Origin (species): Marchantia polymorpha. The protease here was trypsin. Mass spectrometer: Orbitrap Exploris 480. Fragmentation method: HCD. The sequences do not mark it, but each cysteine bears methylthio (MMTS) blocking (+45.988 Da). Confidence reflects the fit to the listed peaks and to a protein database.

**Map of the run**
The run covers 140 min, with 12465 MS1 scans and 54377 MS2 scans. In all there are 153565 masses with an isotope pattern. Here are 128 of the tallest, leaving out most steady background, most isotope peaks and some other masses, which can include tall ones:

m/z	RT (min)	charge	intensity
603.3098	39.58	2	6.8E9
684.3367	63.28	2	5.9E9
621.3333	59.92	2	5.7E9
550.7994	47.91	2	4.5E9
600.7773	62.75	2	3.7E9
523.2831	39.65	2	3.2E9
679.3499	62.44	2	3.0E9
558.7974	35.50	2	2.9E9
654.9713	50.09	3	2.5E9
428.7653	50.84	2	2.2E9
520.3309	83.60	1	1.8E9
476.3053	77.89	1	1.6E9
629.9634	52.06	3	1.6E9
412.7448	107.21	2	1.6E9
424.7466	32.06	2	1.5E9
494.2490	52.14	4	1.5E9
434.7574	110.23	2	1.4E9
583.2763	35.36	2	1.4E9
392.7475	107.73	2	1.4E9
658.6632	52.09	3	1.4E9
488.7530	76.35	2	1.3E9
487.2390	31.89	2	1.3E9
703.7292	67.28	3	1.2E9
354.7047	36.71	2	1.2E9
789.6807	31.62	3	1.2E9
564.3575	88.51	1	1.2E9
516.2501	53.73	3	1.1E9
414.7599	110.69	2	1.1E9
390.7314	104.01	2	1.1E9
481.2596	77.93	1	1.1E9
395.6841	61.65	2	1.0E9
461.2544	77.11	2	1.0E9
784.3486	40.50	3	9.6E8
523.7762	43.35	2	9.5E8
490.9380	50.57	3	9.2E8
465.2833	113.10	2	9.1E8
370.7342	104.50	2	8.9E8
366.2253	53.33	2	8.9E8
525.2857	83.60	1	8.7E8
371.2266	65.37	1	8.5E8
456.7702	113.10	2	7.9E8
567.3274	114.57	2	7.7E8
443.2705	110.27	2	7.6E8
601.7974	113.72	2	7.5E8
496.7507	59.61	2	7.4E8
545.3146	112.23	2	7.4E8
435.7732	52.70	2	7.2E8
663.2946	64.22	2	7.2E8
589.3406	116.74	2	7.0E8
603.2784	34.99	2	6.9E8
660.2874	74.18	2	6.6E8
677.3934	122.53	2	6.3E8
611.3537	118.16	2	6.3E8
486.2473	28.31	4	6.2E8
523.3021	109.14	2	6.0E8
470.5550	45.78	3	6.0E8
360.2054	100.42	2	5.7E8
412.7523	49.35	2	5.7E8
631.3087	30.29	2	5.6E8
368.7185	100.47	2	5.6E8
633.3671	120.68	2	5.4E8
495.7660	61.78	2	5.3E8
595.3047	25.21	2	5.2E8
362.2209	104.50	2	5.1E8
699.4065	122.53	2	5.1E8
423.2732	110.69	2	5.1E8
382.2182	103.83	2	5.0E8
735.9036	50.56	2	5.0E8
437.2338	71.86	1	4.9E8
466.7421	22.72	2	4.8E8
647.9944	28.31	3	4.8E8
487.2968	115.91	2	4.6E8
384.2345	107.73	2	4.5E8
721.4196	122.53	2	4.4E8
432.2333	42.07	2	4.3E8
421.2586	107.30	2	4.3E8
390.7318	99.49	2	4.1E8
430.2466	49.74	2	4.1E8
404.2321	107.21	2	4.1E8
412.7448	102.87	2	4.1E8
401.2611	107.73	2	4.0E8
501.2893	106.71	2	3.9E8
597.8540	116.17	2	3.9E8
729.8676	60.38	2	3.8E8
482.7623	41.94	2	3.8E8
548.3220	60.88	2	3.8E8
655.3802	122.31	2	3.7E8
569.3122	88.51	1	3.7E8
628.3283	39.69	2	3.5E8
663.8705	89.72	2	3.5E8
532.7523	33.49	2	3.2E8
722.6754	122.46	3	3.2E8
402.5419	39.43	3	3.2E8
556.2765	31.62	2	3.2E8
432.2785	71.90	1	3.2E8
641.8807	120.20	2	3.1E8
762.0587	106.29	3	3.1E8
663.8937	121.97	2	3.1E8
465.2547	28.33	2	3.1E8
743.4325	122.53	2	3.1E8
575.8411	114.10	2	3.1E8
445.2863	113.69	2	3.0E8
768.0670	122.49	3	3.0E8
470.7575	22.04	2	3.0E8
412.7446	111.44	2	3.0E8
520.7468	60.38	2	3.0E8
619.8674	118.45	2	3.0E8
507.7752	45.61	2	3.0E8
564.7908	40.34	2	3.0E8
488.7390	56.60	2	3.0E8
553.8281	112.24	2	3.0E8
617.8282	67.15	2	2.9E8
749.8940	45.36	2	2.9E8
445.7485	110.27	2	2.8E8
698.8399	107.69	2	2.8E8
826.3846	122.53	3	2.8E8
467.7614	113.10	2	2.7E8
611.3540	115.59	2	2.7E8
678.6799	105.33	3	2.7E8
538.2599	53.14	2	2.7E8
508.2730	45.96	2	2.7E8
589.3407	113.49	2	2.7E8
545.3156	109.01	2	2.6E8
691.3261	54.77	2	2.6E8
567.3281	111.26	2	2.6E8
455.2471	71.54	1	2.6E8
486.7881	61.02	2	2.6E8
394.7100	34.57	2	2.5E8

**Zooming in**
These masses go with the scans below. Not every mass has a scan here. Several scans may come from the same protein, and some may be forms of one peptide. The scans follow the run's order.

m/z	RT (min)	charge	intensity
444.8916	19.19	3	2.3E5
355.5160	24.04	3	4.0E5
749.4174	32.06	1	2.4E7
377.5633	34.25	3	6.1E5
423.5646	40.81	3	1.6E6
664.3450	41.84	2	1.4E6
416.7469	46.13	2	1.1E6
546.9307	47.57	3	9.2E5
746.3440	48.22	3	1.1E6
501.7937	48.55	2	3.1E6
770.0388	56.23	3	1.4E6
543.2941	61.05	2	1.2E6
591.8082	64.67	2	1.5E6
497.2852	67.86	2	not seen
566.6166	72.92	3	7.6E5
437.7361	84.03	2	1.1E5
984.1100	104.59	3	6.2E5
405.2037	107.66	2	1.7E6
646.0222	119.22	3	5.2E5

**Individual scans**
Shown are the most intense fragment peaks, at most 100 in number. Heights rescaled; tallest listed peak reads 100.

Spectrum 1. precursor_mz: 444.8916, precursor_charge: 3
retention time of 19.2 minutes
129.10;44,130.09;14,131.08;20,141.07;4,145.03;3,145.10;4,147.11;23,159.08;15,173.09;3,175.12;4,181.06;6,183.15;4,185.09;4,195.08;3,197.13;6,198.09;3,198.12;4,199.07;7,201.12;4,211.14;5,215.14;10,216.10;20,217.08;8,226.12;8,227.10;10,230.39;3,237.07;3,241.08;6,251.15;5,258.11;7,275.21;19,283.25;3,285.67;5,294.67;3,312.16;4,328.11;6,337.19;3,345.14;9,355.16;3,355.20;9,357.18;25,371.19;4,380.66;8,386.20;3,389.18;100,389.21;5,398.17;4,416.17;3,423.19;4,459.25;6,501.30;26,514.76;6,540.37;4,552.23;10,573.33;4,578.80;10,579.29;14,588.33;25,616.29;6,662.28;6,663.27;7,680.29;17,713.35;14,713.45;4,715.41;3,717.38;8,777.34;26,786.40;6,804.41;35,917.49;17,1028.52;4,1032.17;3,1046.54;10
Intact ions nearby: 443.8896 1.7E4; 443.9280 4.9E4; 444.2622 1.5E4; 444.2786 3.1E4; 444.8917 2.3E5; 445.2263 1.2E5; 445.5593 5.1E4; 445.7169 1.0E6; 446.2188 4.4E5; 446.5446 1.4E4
Peak annotations: 147.11 y1; 275.21 y2; 501.30 y4; 251.15 y4++; 588.33 y5; 294.67 y5++; 717.38 y6; 804.41 y7; 917.49 y8; 459.25 y8++; 1046.54 y9; 159.08 b2; 416.17 b4; 616.29 b6; 129.10 y1-H2O; 130.09 y1-NH3; 285.67 y5-H2O++; 786.40 y7-H2O; 1028.52 y9-H2O; 514.76 y9-H2O++; 578.80 y10-H2O++; 579.29 y10-NH3++; 141.07 b2-H2O; 398.17 b4-H2O; 131.08 a2; 337.19 int PEK-H2O; 345.14 int SQE; 355.20 int PEK; 371.19 int QEL
Suggested sequence: ASQELSESPEKK
Conf.: confident
Protein: Uncharacterized protein (AXG93_4242s1190, A0A176VVQ8)
Likely also present: LPQEM(+15.99)EK/2 at m/z 445.72, with 211.14 b2; 423.19 y3; 552.23 y4; 680.29 y5; 777.34 y6

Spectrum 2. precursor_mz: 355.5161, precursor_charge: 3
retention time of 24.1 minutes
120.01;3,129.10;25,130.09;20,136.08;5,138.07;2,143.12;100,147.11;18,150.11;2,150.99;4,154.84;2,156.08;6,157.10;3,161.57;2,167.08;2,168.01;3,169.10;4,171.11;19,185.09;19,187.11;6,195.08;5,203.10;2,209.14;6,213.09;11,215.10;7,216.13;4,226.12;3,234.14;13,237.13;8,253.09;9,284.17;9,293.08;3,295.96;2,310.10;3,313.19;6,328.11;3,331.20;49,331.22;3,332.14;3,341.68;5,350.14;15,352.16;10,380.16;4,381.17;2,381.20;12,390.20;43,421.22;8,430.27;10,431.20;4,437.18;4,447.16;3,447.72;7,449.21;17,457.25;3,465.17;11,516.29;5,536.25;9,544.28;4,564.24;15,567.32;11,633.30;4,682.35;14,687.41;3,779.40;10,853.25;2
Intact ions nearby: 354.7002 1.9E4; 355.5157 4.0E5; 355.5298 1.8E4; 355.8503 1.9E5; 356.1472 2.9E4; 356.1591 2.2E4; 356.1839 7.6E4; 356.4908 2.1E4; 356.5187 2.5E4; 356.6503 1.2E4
Peak annotations: 147.11 y1; 234.14 y2; 331.20 y3; 430.27 y4; 567.32 y5; 284.17 y5++; 682.35 y6; 341.68 y6++; 779.40 y7; 390.20 y7++; 447.72 y8++; 171.11 b2; 129.10 y1-H2O; 130.09 y1-NH3; 216.13 y2-H2O; 313.19 y3-H2O; 157.10 y3-H2O++; 381.20 y7-H2O++; 143.12 a2; 167.08 int PS-H2O; 185.09 int PS; 187.11 int VD-CO; 209.14 int HV-CO; 213.09 int DP; 215.10 int VD; 237.13 int HV; 253.09 int DH; 328.11 int DPD; 350.14 int PDH; 352.16 int DHV; 421.22 int HVPS; 449.21 int PDHV; 465.17 int DPDH; 633.30 int PDHVPS
Suggested sequence: AVDPDHVPSK
Conf.: confident
Protein: Uncharacterized protein (AXG93_1862s1080, A0A176W9B3)

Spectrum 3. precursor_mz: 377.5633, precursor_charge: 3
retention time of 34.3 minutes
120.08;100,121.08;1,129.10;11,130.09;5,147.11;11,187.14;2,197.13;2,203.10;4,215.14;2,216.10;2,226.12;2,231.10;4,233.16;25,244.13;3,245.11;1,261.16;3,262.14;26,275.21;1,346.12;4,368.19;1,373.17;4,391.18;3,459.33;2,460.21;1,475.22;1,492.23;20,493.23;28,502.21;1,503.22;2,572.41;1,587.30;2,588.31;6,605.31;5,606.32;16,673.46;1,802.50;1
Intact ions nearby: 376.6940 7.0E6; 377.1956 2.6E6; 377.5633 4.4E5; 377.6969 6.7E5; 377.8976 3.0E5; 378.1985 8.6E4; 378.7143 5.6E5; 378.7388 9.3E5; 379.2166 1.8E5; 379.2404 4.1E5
Peak annotations: 147.11 y1; 275.21 y2; 459.33 y4; 572.41 y5; 673.46 y6; 802.50 y7; 215.14 b2; 129.10 y1-H2O; 130.09 y1-NH3; 197.13 b2-H2O; 187.14 a2
Suggested sequence: ITNETIALKK
Conf.: fairly confident
Protein: cyclin-dependent kinase (AXG93_1027s1100, A0A176W1S0)

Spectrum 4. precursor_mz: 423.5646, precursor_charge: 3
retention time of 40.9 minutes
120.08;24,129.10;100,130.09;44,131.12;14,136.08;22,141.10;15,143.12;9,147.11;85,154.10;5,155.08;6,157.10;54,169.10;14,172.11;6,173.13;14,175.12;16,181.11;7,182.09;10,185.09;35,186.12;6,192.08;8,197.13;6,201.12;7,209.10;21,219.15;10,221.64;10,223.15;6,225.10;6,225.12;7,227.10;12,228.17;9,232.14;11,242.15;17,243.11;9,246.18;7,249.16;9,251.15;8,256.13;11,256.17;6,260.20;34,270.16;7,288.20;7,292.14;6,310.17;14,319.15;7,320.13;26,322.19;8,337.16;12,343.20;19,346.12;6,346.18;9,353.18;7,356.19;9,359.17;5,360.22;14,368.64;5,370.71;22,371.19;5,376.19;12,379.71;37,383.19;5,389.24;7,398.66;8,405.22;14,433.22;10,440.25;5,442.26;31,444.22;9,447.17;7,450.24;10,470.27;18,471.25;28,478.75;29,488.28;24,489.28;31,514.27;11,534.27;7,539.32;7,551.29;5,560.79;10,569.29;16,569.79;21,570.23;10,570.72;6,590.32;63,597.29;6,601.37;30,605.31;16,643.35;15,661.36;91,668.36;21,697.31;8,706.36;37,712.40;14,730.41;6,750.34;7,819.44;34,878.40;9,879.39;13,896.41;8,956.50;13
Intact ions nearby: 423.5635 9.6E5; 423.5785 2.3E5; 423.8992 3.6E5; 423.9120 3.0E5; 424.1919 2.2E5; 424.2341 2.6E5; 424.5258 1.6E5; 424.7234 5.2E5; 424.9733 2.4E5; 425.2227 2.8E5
Peak annotations: 147.11 y1; 260.20 y2; 389.24 y3; 605.31 y5; 706.36 y6; 819.44 y7; 956.50 y8; 478.75 y8++; 514.27 y9++; 242.15 b2; 450.24 b4; 129.10 y1-H2O; 130.09 y1-NH3; 569.29 y10-H2O++; 569.79 y10-NH3++; 225.12 b2-NH3; 433.22 b4-NH3; 322.19 int AHL; 337.16 int QAH; 346.12 int SEE; 447.17 int TSEE
Suggested sequence: IQAHLTSEELK
Conf.: confident
Protein: G domain-containing protein (AXG93_625s1030, A0A176VCC6)

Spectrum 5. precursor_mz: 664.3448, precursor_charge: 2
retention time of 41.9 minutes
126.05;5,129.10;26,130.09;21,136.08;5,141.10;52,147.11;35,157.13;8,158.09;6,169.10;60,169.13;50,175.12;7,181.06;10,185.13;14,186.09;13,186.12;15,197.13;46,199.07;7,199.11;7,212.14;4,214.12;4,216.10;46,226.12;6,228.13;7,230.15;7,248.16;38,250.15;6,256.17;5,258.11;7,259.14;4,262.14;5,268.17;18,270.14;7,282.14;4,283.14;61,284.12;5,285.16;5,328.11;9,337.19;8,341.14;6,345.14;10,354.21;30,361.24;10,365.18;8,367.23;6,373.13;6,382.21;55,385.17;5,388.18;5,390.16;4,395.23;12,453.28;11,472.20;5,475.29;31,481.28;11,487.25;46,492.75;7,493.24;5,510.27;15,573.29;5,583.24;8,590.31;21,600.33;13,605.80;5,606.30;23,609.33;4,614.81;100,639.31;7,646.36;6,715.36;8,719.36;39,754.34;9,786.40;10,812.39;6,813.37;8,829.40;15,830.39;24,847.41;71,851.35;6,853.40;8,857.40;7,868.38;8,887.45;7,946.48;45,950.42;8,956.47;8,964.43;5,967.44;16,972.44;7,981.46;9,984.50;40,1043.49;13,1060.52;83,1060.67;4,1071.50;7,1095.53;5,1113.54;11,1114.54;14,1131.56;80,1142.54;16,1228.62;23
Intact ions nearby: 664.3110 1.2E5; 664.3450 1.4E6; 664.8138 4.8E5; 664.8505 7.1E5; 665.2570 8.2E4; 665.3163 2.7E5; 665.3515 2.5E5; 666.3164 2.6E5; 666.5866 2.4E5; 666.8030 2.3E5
Peak annotations: 147.11 y1; 248.16 y2; 361.24 y3; 475.29 y4; 590.31 y5; 719.36 y6; 847.41 y7; 946.48 y8; 1060.52 y9; 1131.56 y10; 1228.62 y11; 614.81 y11++; 197.13 b2; 268.17 b3; 382.21 b4; 481.28 b5; 609.33 b6; 853.40 b8; 967.44 b9; 129.10 y1-H2O; 130.09 y1-NH3; 230.15 y2-H2O; 573.29 y5-NH3; 829.40 y7-H2O; 830.39 y7-NH3; 1043.49 y9-NH3; 1113.54 y10-H2O; 1114.54 y10-NH3; 605.80 y11-H2O++; 606.30 y11-NH3++; 250.15 b3-H2O; 365.18 b4-NH3; 950.42 b9-NH3; 169.13 a2; 354.21 a4; 453.28 a5; 141.10 int PA-CO; 158.09 int AN-CO; 169.10 int PA; 186.09 int AN; 186.12 int NV-CO; 214.12 int NV; 228.13 int VQ; 258.11 int QE; 283.14 int PAN; 285.16 int ANV; 373.13 int QED; 472.20 int VQED; 510.27 int PANVQ; 639.31 int PANVQE
Suggested sequence: VPANVQEDNLTK
Conf.: confident
Protein: valine--tRNA ligase (AXG93_1390s1080, A0A176W9S8)

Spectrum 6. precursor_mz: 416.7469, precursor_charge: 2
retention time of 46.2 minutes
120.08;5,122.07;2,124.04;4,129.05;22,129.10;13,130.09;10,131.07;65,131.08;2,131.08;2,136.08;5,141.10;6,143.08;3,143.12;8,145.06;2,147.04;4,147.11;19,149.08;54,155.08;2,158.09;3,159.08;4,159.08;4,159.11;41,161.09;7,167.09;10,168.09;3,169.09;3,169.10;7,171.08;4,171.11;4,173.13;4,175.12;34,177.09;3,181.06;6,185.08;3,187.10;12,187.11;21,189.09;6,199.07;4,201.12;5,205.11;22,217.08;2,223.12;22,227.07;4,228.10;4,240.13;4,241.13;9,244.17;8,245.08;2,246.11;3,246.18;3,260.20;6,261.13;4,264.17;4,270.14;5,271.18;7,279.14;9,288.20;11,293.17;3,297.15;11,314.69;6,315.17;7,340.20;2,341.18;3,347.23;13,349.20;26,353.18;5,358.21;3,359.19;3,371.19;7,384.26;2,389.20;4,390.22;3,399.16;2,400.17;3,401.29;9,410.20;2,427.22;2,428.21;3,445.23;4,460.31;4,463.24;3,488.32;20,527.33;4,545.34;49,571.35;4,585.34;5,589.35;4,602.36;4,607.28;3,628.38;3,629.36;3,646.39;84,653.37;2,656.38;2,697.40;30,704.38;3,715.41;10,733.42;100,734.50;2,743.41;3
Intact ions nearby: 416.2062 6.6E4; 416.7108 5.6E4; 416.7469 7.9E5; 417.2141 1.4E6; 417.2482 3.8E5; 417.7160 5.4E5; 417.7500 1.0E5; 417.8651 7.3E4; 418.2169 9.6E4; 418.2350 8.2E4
Peak annotations: 175.12 y1; 288.20 y2; 401.29 y3; 488.32 y4; 545.34 y5; 646.39 y6; 733.42 y7; 187.11 b2; 158.09 y1-NH3; 271.18 y2-NH3; 384.26 y3-NH3; 527.33 y5-H2O; 264.17 y5-H2O++; 628.38 y6-H2O; 629.36 y6-NH3; 314.69 y6-H2O++; 715.41 y7-H2O; 358.21 y7-H2O++; 169.10 b2-H2O; 270.14 b3-H2O; 159.11 a2; 131.08 int TG-CO; 145.06 int GS; 159.08 int TG; 161.09 int ST-CO; 171.08 int ST-H2O; 173.13 int SL-CO; 189.09 int ST; 201.12 int SL; 228.10 int STG-H2O; 246.11 int STG; 359.19 int TGSL
Suggested sequence: VSTGSLLR
Conf.: confident
Protein: Uncharacterized protein (AXG93_1862s1080, A0A176W9B3)

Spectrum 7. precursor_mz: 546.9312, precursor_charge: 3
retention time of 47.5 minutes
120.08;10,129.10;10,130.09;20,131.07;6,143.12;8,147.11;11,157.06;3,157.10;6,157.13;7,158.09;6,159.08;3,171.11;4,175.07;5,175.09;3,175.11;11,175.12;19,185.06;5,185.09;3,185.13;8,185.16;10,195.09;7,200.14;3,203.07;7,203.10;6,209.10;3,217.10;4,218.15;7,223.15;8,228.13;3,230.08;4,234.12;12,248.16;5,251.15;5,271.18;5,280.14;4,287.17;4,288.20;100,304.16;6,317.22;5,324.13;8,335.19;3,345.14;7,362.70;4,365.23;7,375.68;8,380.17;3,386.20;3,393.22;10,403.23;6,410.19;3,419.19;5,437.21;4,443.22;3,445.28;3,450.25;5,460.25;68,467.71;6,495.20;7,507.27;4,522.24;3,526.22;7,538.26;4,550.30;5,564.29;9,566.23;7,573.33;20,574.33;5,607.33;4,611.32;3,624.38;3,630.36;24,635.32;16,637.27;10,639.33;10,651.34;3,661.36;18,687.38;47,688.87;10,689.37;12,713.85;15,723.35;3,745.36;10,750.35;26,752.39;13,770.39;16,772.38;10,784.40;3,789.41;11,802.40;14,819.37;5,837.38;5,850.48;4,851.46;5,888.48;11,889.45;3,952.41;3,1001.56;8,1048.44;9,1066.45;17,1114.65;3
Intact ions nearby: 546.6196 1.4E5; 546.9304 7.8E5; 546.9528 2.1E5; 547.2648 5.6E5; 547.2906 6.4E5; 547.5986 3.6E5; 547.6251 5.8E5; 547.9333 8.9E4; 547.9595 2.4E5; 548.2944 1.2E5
Peak annotations: 175.12 y1; 288.20 y2; 403.23 y3; 460.25 y4; 573.33 y5; 287.17 y5++; 630.36 y6; 687.38 y7; 802.40 y8; 185.13 b2; 393.22 b4; 450.25 b5; 507.27 b6; 564.29 b7; 635.32 b8; 750.35 b9; 375.68 b9++; 837.38 b10; 419.19 b10++; 952.41 b11; 1066.45 b13; 158.09 y1-NH3; 271.18 y2-NH3; 386.20 y3-NH3; 443.22 y4-NH3; 335.19 y7-H2O++; 784.40 y8-H2O; 819.37 b10-H2O; 410.19 b10-H2O++; 467.71 b11-H2O++; 1048.44 b13-H2O; 157.13 a2; 365.23 a4; 607.33 a8; 143.12 int GL-CO; 171.11 int GL; 175.07 int DS-CO; 185.06 int DS-H2O; 195.09 int HG; 203.07 int DS; 209.10 int AH; 228.13 int GGL; 230.08 int DGG; 280.14 int AAH
Suggested sequence: LAAHGGGADSDGGLGDLR
Conf.: confident
Protein: G domain-containing protein (AXG93_625s1030, A0A176VCC6)
Likely also present: TTEGHLLVQSEQVAK/3 at m/z 547.29, with 147.11 y1; 203.10 b2; 218.15 y2; 317.22 y3; 445.28 y4; 526.22 b5; 752.39 b7; 789.41 y7; 851.46 b8; 888.48 y8; 1001.56 y9; 1114.65 y10

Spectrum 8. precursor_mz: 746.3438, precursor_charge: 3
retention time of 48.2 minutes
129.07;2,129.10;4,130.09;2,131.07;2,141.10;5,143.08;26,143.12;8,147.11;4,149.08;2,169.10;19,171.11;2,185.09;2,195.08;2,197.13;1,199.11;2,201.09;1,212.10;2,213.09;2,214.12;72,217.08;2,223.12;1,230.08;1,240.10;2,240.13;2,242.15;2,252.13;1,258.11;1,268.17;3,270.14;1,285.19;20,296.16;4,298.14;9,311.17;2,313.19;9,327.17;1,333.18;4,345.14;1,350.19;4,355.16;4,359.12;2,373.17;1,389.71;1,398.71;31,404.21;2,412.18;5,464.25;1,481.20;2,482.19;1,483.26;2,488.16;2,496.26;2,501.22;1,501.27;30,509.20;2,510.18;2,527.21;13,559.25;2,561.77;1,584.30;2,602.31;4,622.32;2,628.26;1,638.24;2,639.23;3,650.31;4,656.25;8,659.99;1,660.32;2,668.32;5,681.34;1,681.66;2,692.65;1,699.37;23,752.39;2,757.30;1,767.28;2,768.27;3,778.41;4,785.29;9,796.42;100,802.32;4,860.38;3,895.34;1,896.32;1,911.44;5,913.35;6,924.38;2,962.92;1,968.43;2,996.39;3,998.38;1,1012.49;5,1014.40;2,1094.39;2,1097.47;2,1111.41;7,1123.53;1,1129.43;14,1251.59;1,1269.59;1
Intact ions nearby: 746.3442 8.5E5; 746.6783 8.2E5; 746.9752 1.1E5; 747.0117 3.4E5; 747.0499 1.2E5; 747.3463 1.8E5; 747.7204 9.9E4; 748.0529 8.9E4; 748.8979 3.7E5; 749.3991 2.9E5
Peak annotations: 147.11 y1; 333.18 y3; 404.21 y4; 501.27 y5; 602.31 y6; 699.37 y7; 350.19 y7++; 796.42 y8; 398.71 y8++; 911.44 y9; 1012.49 y10; 1269.59 y12; 962.92 y18++; 143.08 b2; 214.12 b3; 313.19 b4; 968.43 b10; 1097.47 b11; 129.10 y1-H2O; 130.09 y1-NH3; 483.26 y5-H2O; 584.30 y6-H2O; 778.41 y8-H2O; 389.71 y8-H2O++; 1123.53 y11-NH3; 561.77 y11-H2O++; 1251.59 y12-H2O; 285.19 a4; 129.07 int AG; 141.10 int PA-CO; 143.12 int AV-CO; 169.10 int PA; 171.11 int AV; 185.09 int DP-CO; 197.13 int VP; 199.11 int PT; 201.09 int AE; 213.09 int DP; 217.08 int TD; 230.08 int ND; 240.10 int EQ-H2O; 242.15 int AAV; 252.13 int TPA-H2O; 258.11 int EQ; 268.17 int AVP; 270.14 int TPA; 296.16 int PPT; 298.14 int PAE; 327.17 int TPAG; 345.14 int QTD; 355.16 int PAGE; 359.12 int END; 412.18 int PAEN; 464.25 int PPTPA; 488.16 int ENDE; 527.21 int PAEND; 656.25 int PAENDE
Suggested sequence: AAAVPAENDEEQTDPPTPAGEK
Conf.: confident
Protein: valine--tRNA ligase (AXG93_1390s1080, A0A176W9S8)

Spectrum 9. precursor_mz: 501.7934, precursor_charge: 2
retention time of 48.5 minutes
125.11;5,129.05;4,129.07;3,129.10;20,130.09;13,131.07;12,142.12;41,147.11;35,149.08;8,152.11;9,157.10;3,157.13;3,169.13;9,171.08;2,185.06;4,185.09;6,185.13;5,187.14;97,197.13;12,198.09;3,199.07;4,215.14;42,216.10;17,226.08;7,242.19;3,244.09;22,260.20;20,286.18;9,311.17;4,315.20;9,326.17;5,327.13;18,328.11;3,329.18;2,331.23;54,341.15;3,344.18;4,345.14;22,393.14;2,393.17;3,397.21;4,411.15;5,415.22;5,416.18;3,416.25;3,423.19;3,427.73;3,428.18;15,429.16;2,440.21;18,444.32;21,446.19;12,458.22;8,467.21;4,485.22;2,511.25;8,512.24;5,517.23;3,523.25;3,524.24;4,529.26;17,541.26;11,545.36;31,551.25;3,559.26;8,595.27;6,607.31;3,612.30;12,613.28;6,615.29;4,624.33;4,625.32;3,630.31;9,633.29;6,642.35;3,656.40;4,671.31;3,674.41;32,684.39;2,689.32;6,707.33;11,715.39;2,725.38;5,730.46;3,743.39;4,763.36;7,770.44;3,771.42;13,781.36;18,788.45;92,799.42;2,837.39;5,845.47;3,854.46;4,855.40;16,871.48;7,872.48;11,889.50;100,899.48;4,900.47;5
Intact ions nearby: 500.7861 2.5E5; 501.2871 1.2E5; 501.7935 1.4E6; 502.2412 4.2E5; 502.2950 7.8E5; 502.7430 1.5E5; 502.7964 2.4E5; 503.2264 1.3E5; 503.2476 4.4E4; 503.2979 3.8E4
Against scan 3, this peptide measures about 128.10 Da lighter. Shared peaks include scan 3's b2 and y1. Moved by the same mass: scan 3's y4 to 331.23 (y3 here), y5 to 444.32 (y4 here), y6 to 545.36 (y5 here), y7 to 674.41 (y6 here).
Peak annotations: 147.11 y1; 260.20 y2; 331.23 y3; 444.32 y4; 545.36 y5; 674.41 y6; 788.45 y7; 889.50 y8; 215.14 b2; 329.18 b3; 458.22 b4; 743.39 b7; 129.10 y1-H2O; 130.09 y1-NH3; 242.19 y2-H2O; 656.40 y6-H2O; 770.44 y7-H2O; 771.42 y7-NH3; 871.48 y8-H2O; 872.48 y8-NH3; 197.13 b2-H2O; 311.17 b3-H2O; 440.21 b4-H2O; 541.26 b5-H2O; 725.38 b7-H2O; 187.14 a2; 157.13 int IA-CO; 185.13 int IA; 198.09 int TN-H2O; 216.10 int TN; 226.08 int NE-H2O; 244.09 int NE; 286.18 int TIA; 326.17 int ETI-H2O; 327.13 int TNE-H2O; 344.18 int ETI; 345.14 int TNE; 415.22 int ETIA; 446.19 int TNET
Suggested sequence: ITNETIALK
Conf.: confident
Protein: cyclin-dependent kinase (AXG93_1027s1100, A0A176W1S0)

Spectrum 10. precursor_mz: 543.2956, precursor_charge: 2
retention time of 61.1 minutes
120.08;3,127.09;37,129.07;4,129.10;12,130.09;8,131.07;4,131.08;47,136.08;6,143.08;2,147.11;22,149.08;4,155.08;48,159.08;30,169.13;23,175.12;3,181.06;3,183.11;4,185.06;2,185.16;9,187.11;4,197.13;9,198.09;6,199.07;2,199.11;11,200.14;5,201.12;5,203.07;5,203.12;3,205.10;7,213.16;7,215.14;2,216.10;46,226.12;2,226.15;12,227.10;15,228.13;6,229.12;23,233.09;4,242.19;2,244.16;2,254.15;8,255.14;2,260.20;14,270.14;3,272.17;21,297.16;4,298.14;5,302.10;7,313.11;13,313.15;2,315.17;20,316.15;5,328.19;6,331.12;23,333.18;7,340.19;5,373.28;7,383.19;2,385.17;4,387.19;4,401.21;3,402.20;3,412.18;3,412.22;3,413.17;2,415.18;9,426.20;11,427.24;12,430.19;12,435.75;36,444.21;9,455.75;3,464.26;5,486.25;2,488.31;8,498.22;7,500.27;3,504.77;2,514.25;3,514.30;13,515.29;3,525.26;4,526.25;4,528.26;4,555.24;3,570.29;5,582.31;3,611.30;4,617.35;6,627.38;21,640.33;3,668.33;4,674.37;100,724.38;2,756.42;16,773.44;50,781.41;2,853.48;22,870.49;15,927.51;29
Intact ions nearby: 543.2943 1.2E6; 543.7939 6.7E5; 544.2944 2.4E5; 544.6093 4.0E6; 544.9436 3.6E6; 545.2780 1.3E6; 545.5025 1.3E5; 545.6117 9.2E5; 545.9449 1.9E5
Peak annotations: 147.11 y1; 260.20 y2; 373.28 y3; 488.31 y4; 617.35 y5; 674.37 y6; 773.44 y7; 870.49 y8; 435.75 y8++; 927.51 y9; 464.26 y9++; 159.08 b2; 216.10 b3; 313.15 b4; 412.22 b5; 129.10 y1-H2O; 130.09 y1-NH3; 242.19 y2-H2O; 455.75 y9-NH3++; 198.09 b3-H2O; 131.08 a2; 127.09 int GP-CO; 129.07 int AG; 155.08 int GP; 169.13 int PV-CO; 197.13 int PV; 201.12 int DI-CO; 226.12 int AGP; 229.12 int DI; 254.15 int GPV; 302.10 int GED; 383.19 int PVGE; 415.18 int GEDI; 498.22 int PVGED; 611.30 int PVGEDI
Suggested sequence: SAGPVGEDILK
Conf.: confident
Protein: CCAAT-binding factor domain-containing protein (AXG93_2727s1210, A0A176VEJ2)

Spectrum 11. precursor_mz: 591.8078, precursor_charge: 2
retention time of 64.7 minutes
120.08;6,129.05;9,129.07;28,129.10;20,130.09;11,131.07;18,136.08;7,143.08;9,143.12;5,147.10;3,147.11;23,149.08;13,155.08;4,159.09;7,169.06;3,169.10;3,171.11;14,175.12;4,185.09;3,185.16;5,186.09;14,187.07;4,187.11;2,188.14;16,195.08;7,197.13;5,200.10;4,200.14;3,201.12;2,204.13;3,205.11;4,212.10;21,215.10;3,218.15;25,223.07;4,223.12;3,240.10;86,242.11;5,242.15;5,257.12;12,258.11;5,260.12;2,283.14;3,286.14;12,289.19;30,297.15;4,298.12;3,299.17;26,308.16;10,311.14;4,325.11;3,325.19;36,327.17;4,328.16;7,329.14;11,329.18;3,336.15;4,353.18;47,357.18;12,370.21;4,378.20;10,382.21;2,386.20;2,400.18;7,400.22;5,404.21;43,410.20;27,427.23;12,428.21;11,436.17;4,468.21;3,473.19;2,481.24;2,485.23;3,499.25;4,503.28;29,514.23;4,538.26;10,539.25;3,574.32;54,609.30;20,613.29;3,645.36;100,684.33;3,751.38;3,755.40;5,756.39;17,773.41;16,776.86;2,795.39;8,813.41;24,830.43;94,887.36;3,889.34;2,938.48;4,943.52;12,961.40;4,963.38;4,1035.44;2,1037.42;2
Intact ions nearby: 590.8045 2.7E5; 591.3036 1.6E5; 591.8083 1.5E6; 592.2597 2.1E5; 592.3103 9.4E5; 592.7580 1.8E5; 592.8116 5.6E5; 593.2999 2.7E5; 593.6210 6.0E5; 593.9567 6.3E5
Peak annotations: -
Suggested sequence: unassigned

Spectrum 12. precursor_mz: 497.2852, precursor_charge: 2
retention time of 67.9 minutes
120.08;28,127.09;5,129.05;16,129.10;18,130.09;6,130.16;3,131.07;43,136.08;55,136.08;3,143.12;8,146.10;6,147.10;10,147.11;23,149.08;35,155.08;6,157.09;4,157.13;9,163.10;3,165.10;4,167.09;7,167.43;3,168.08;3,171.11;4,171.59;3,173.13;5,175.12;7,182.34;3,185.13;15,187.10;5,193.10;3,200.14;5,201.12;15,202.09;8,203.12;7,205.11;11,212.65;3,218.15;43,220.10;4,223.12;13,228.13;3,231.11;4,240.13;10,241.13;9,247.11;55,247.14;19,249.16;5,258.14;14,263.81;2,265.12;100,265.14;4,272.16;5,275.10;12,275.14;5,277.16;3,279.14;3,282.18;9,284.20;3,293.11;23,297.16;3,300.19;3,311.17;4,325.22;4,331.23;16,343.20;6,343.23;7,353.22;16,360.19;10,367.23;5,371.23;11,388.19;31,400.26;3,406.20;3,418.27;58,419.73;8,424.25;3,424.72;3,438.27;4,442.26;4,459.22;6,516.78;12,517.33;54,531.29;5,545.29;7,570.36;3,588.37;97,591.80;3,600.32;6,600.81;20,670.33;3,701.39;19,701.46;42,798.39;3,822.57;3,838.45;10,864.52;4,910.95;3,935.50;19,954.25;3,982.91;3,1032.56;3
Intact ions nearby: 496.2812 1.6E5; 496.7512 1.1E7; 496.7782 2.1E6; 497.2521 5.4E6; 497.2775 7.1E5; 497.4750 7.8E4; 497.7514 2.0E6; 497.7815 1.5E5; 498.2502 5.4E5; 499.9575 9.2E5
Peak annotations: 147.11 y1; 218.15 y2; 331.23 y3; 418.27 y4; 517.33 y5; 588.37 y6; 701.46 y7; 864.52 y8; 293.11 b2; 406.20 b3; 129.10 y1-H2O; 130.09 y1-NH3; 200.14 y2-H2O; 201.12 y2-NH3; 400.26 y4-H2O; 570.36 y6-H2O; 275.10 b2-H2O; 388.19 b3-H2O; 459.22 b4-H2O; 265.12 a2; 143.12 int AV-CO; 157.13 int LA-CO; 171.11 int AV; 185.13 int LA; 240.13 int AVS-H2O; 249.16 int YL-CO; 258.14 int AVS; 272.16 int SLA; 277.16 int YL; 282.18 int VSL-H2O; 284.20 int LAV; 300.19 int VSL; 371.23 int LAVS; 136.08 imm. Y
Suggested sequence: EYLAVSLAK
Conf.: confident
Protein: Importin N-terminal domain-containing protein (AXG93_3678s1050, A0A176W7M5)

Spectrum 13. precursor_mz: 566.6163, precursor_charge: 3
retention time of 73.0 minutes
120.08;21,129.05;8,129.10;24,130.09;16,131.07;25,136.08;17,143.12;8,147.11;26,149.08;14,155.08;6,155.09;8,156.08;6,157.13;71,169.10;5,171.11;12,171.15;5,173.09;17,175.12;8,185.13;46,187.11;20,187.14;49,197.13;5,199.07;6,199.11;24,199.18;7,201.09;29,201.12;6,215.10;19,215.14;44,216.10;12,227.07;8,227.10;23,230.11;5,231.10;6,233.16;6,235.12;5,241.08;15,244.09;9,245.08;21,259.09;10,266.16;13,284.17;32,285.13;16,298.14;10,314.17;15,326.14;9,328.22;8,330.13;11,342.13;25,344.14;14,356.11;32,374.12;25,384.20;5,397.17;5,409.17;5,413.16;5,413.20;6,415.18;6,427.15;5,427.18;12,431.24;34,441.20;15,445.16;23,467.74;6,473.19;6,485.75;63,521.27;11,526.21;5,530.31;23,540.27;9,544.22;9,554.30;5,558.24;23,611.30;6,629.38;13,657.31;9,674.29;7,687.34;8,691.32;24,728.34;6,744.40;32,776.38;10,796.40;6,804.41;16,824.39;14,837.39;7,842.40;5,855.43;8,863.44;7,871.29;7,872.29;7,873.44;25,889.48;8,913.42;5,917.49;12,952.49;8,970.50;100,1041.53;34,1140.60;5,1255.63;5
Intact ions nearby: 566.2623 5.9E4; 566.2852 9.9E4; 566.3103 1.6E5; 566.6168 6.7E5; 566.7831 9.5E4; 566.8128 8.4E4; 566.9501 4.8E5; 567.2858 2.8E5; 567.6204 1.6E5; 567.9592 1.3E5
Peak annotations: 147.11 y1; 284.17 y2; 431.24 y3; 530.31 y4; 629.38 y5; 744.40 y6; 873.44 y7; 970.50 y8; 485.75 y8++; 1041.53 y9; 521.27 y9++; 1140.60 y10; 1255.63 y11; 185.13 b2; 314.17 b3; 558.24 b5; 657.31 b6; 728.34 b7; 129.10 y1-H2O; 130.09 y1-NH3; 266.16 y2-H2O; 855.43 y7-H2O; 952.49 y8-H2O; 157.13 a2; 143.12 int VA-CO; 169.10 int AP; 171.11 int VA; 173.09 int AE-CO; 187.11 int DV-CO; 199.11 int PE-CO; 201.09 int AE; 215.10 int DV; 227.07 int ED-H2O; 227.10 int PE; 231.10 int EE-CO; 241.08 int EE-H2O; 245.08 int ED; 259.09 int EE; 285.13 int FH; 298.14 int APE; 326.14 int EDV-H2O; 330.13 int AEE; 342.13 int PED; 344.14 int EDV; 356.11 int EED-H2O; 374.12 int EED; 384.20 int VFH; 413.16 int APED; 415.18 int EDVA; 441.20 int PEDV; 445.16 int AEED; 473.19 int EEDV; 540.27 int PEDVV; 687.34 int PEDVVF; 120.08 imm. F
Suggested sequence: LAEEDVAPEDVVFHK
Conf.: confident
Protein: CCAAT-binding factor domain-containing protein (AXG93_2727s1210, A0A176VEJ2)

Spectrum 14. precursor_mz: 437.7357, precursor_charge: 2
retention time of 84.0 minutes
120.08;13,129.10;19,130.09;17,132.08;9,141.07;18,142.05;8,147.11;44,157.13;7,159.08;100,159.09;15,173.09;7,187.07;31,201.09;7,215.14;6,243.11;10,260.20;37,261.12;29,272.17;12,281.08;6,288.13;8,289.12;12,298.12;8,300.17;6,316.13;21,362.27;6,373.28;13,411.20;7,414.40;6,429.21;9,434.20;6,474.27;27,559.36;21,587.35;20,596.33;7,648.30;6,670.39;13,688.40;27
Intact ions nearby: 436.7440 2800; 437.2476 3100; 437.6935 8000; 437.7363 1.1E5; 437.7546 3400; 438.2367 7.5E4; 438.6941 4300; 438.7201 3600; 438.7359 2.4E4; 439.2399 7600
Peak annotations: 147.11 y1; 260.20 y2; 373.28 y3; 559.36 y4; 688.40 y5; 187.07 b2; 129.10 y1-H2O; 130.09 y1-NH3; 670.39 y5-H2O; 159.08 a2; 173.09 int AE-CO; 201.09 int AE; 272.17 int WL-CO; 288.13 int EW-CO; 298.12 int EW-H2O; 300.17 int WL; 316.13 int EW; 411.20 int EWL-H2O; 429.21 int EWL; 159.09 imm. W
Suggested sequence: DAEWLLK
Conf.: fairly confident
Protein: CCAAT-binding factor domain-containing protein (AXG93_2727s1210, A0A176VEJ2)

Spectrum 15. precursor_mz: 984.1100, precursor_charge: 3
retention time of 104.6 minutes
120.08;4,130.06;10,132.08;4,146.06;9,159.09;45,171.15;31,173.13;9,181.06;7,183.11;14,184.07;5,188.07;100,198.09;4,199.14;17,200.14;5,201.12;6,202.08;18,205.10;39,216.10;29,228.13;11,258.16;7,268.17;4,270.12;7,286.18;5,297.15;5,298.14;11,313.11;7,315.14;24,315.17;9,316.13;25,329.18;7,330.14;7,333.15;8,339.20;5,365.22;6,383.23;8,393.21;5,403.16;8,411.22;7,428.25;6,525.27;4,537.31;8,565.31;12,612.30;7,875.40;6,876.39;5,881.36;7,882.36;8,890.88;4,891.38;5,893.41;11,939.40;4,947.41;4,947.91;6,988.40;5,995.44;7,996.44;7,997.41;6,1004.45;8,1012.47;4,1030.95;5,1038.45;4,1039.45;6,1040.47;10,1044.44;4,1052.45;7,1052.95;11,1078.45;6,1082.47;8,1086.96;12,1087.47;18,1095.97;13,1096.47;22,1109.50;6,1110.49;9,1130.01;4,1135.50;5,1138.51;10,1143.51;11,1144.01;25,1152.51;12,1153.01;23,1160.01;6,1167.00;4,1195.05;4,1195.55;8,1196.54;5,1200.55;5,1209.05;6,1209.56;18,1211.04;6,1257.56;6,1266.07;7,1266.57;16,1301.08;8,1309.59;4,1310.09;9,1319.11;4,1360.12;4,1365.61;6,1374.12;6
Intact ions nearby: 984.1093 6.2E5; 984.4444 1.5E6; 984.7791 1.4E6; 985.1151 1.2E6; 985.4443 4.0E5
Peak annotations: -
Suggested sequence: no confident match

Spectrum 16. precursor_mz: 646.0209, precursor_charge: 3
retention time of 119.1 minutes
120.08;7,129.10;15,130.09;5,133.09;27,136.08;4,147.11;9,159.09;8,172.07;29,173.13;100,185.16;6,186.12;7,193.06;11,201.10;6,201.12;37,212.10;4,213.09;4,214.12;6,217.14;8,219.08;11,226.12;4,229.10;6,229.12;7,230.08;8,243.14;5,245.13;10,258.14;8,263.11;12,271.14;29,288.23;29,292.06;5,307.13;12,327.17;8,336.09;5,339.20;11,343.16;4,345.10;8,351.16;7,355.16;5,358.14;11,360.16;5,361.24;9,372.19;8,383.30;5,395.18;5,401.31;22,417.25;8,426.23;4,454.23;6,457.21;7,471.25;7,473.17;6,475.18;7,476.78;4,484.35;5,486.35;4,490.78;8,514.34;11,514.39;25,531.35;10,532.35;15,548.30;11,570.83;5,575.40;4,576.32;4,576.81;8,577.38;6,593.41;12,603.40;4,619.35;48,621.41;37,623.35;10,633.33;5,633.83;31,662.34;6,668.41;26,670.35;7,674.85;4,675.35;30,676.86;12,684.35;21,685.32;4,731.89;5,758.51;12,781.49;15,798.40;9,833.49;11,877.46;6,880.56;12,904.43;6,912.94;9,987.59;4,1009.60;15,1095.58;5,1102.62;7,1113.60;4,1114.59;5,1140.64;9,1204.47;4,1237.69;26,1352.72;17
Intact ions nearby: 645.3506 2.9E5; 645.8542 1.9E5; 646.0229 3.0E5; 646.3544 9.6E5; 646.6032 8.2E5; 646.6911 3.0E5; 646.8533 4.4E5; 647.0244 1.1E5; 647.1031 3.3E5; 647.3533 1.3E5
Peak annotations: 147.11 y1; 361.24 y3; 531.35 y5; 668.41 y6; 781.49 y7; 880.56 y8; 1009.60 y9; 1140.64 y10; 570.83 y10++; 1237.69 y11; 619.35 y11++; 1352.72 y12; 676.86 y12++; 201.12 b2; 258.14 b3; 372.19 b4; 471.25 b5; 129.10 y1-H2O; 130.09 y1-NH3; 355.16 b4-NH3; 454.23 b5-NH3; 173.13 a2; 271.14 int GNV; 358.14 int PME; 360.16 int MEV; 457.21 int IDPM; 473.17 int DPME
Suggested sequence: SLGNVIDPMEVIHGITLK
Conf.: confident
Protein: valine--tRNA ligase (AXG93_1390s1080, A0A176W9S8)

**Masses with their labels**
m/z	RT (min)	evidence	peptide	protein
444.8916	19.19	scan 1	ASQELSESPEKK	Uncharacterized protein (A0A176VVQ8)
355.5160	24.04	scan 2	AVDPDHVPSK	Uncharacterized protein (A0A176W9B3)
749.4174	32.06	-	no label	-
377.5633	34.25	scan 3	ITNETIALKK	cyclin-dependent kinase (A0A176W1S0)
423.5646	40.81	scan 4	IQAHLTSEELK	G domain-containing protein (A0A176VCC6)
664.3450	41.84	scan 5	VPANVQEDNLTK	valine--tRNA ligase (A0A176W9S8)
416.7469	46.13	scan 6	VSTGSLLR	Uncharacterized protein (A0A176W9B3)
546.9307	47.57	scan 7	LAAHGGGADSDGGLGDLR	G domain-containing protein (A0A176VCC6)
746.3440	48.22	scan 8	AAAVPAENDEEQTDPPTPAGEK	valine--tRNA ligase (A0A176W9S8)
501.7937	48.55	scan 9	ITNETIALK	cyclin-dependent kinase (A0A176W1S0)
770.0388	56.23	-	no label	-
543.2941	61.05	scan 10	SAGPVGEDILK	CCAAT-binding factor domain-containing protein (A0A176VEJ2)
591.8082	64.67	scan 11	no label	-
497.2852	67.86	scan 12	EYLAVSLAK	Importin N-terminal domain-containing protein (A0A176W7M5)
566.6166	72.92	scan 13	LAEEDVAPEDVVFHK	CCAAT-binding factor domain-containing protein (A0A176VEJ2)
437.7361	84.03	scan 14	DAEWLLK	CCAAT-binding factor domain-containing protein (A0A176VEJ2)
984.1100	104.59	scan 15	no label	-
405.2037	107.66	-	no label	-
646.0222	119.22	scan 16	SLGNVIDPMEVIHGITLK	valine--tRNA ligase (A0A176W9S8)

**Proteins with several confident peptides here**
- Scans 2 and 6: 2 peptides of Uncharacterized protein (AXG93_1862s1080, A0A176W9B3). These scans cover residues 625-642 of its 746 residues.
- Scans 3 and 9: 2 peptides of cyclin-dependent kinase (AXG93_1027s1100, A0A176W1S0). These scans cover residues 25-34 of its 263 residues.
- Scans 4 and 7: 2 peptides of G domain-containing protein (AXG93_625s1030, A0A176VCC6). These scans cover residues 230-247 and 352-362 of its 636 residues.
- Scans 5, 8 and 16: 3 peptides of valine--tRNA ligase (AXG93_1390s1080, A0A176W9S8). These scans cover residues 71-92, 660-677 and 1030-1041 of its 1065 residues.
- Scans 10, 13 and 14: 3 peptides of CCAAT-binding factor domain-containing protein (AXG93_2727s1210, A0A176VEJ2). These scans cover residues 207-213 and 799-824 of its 1100 residues.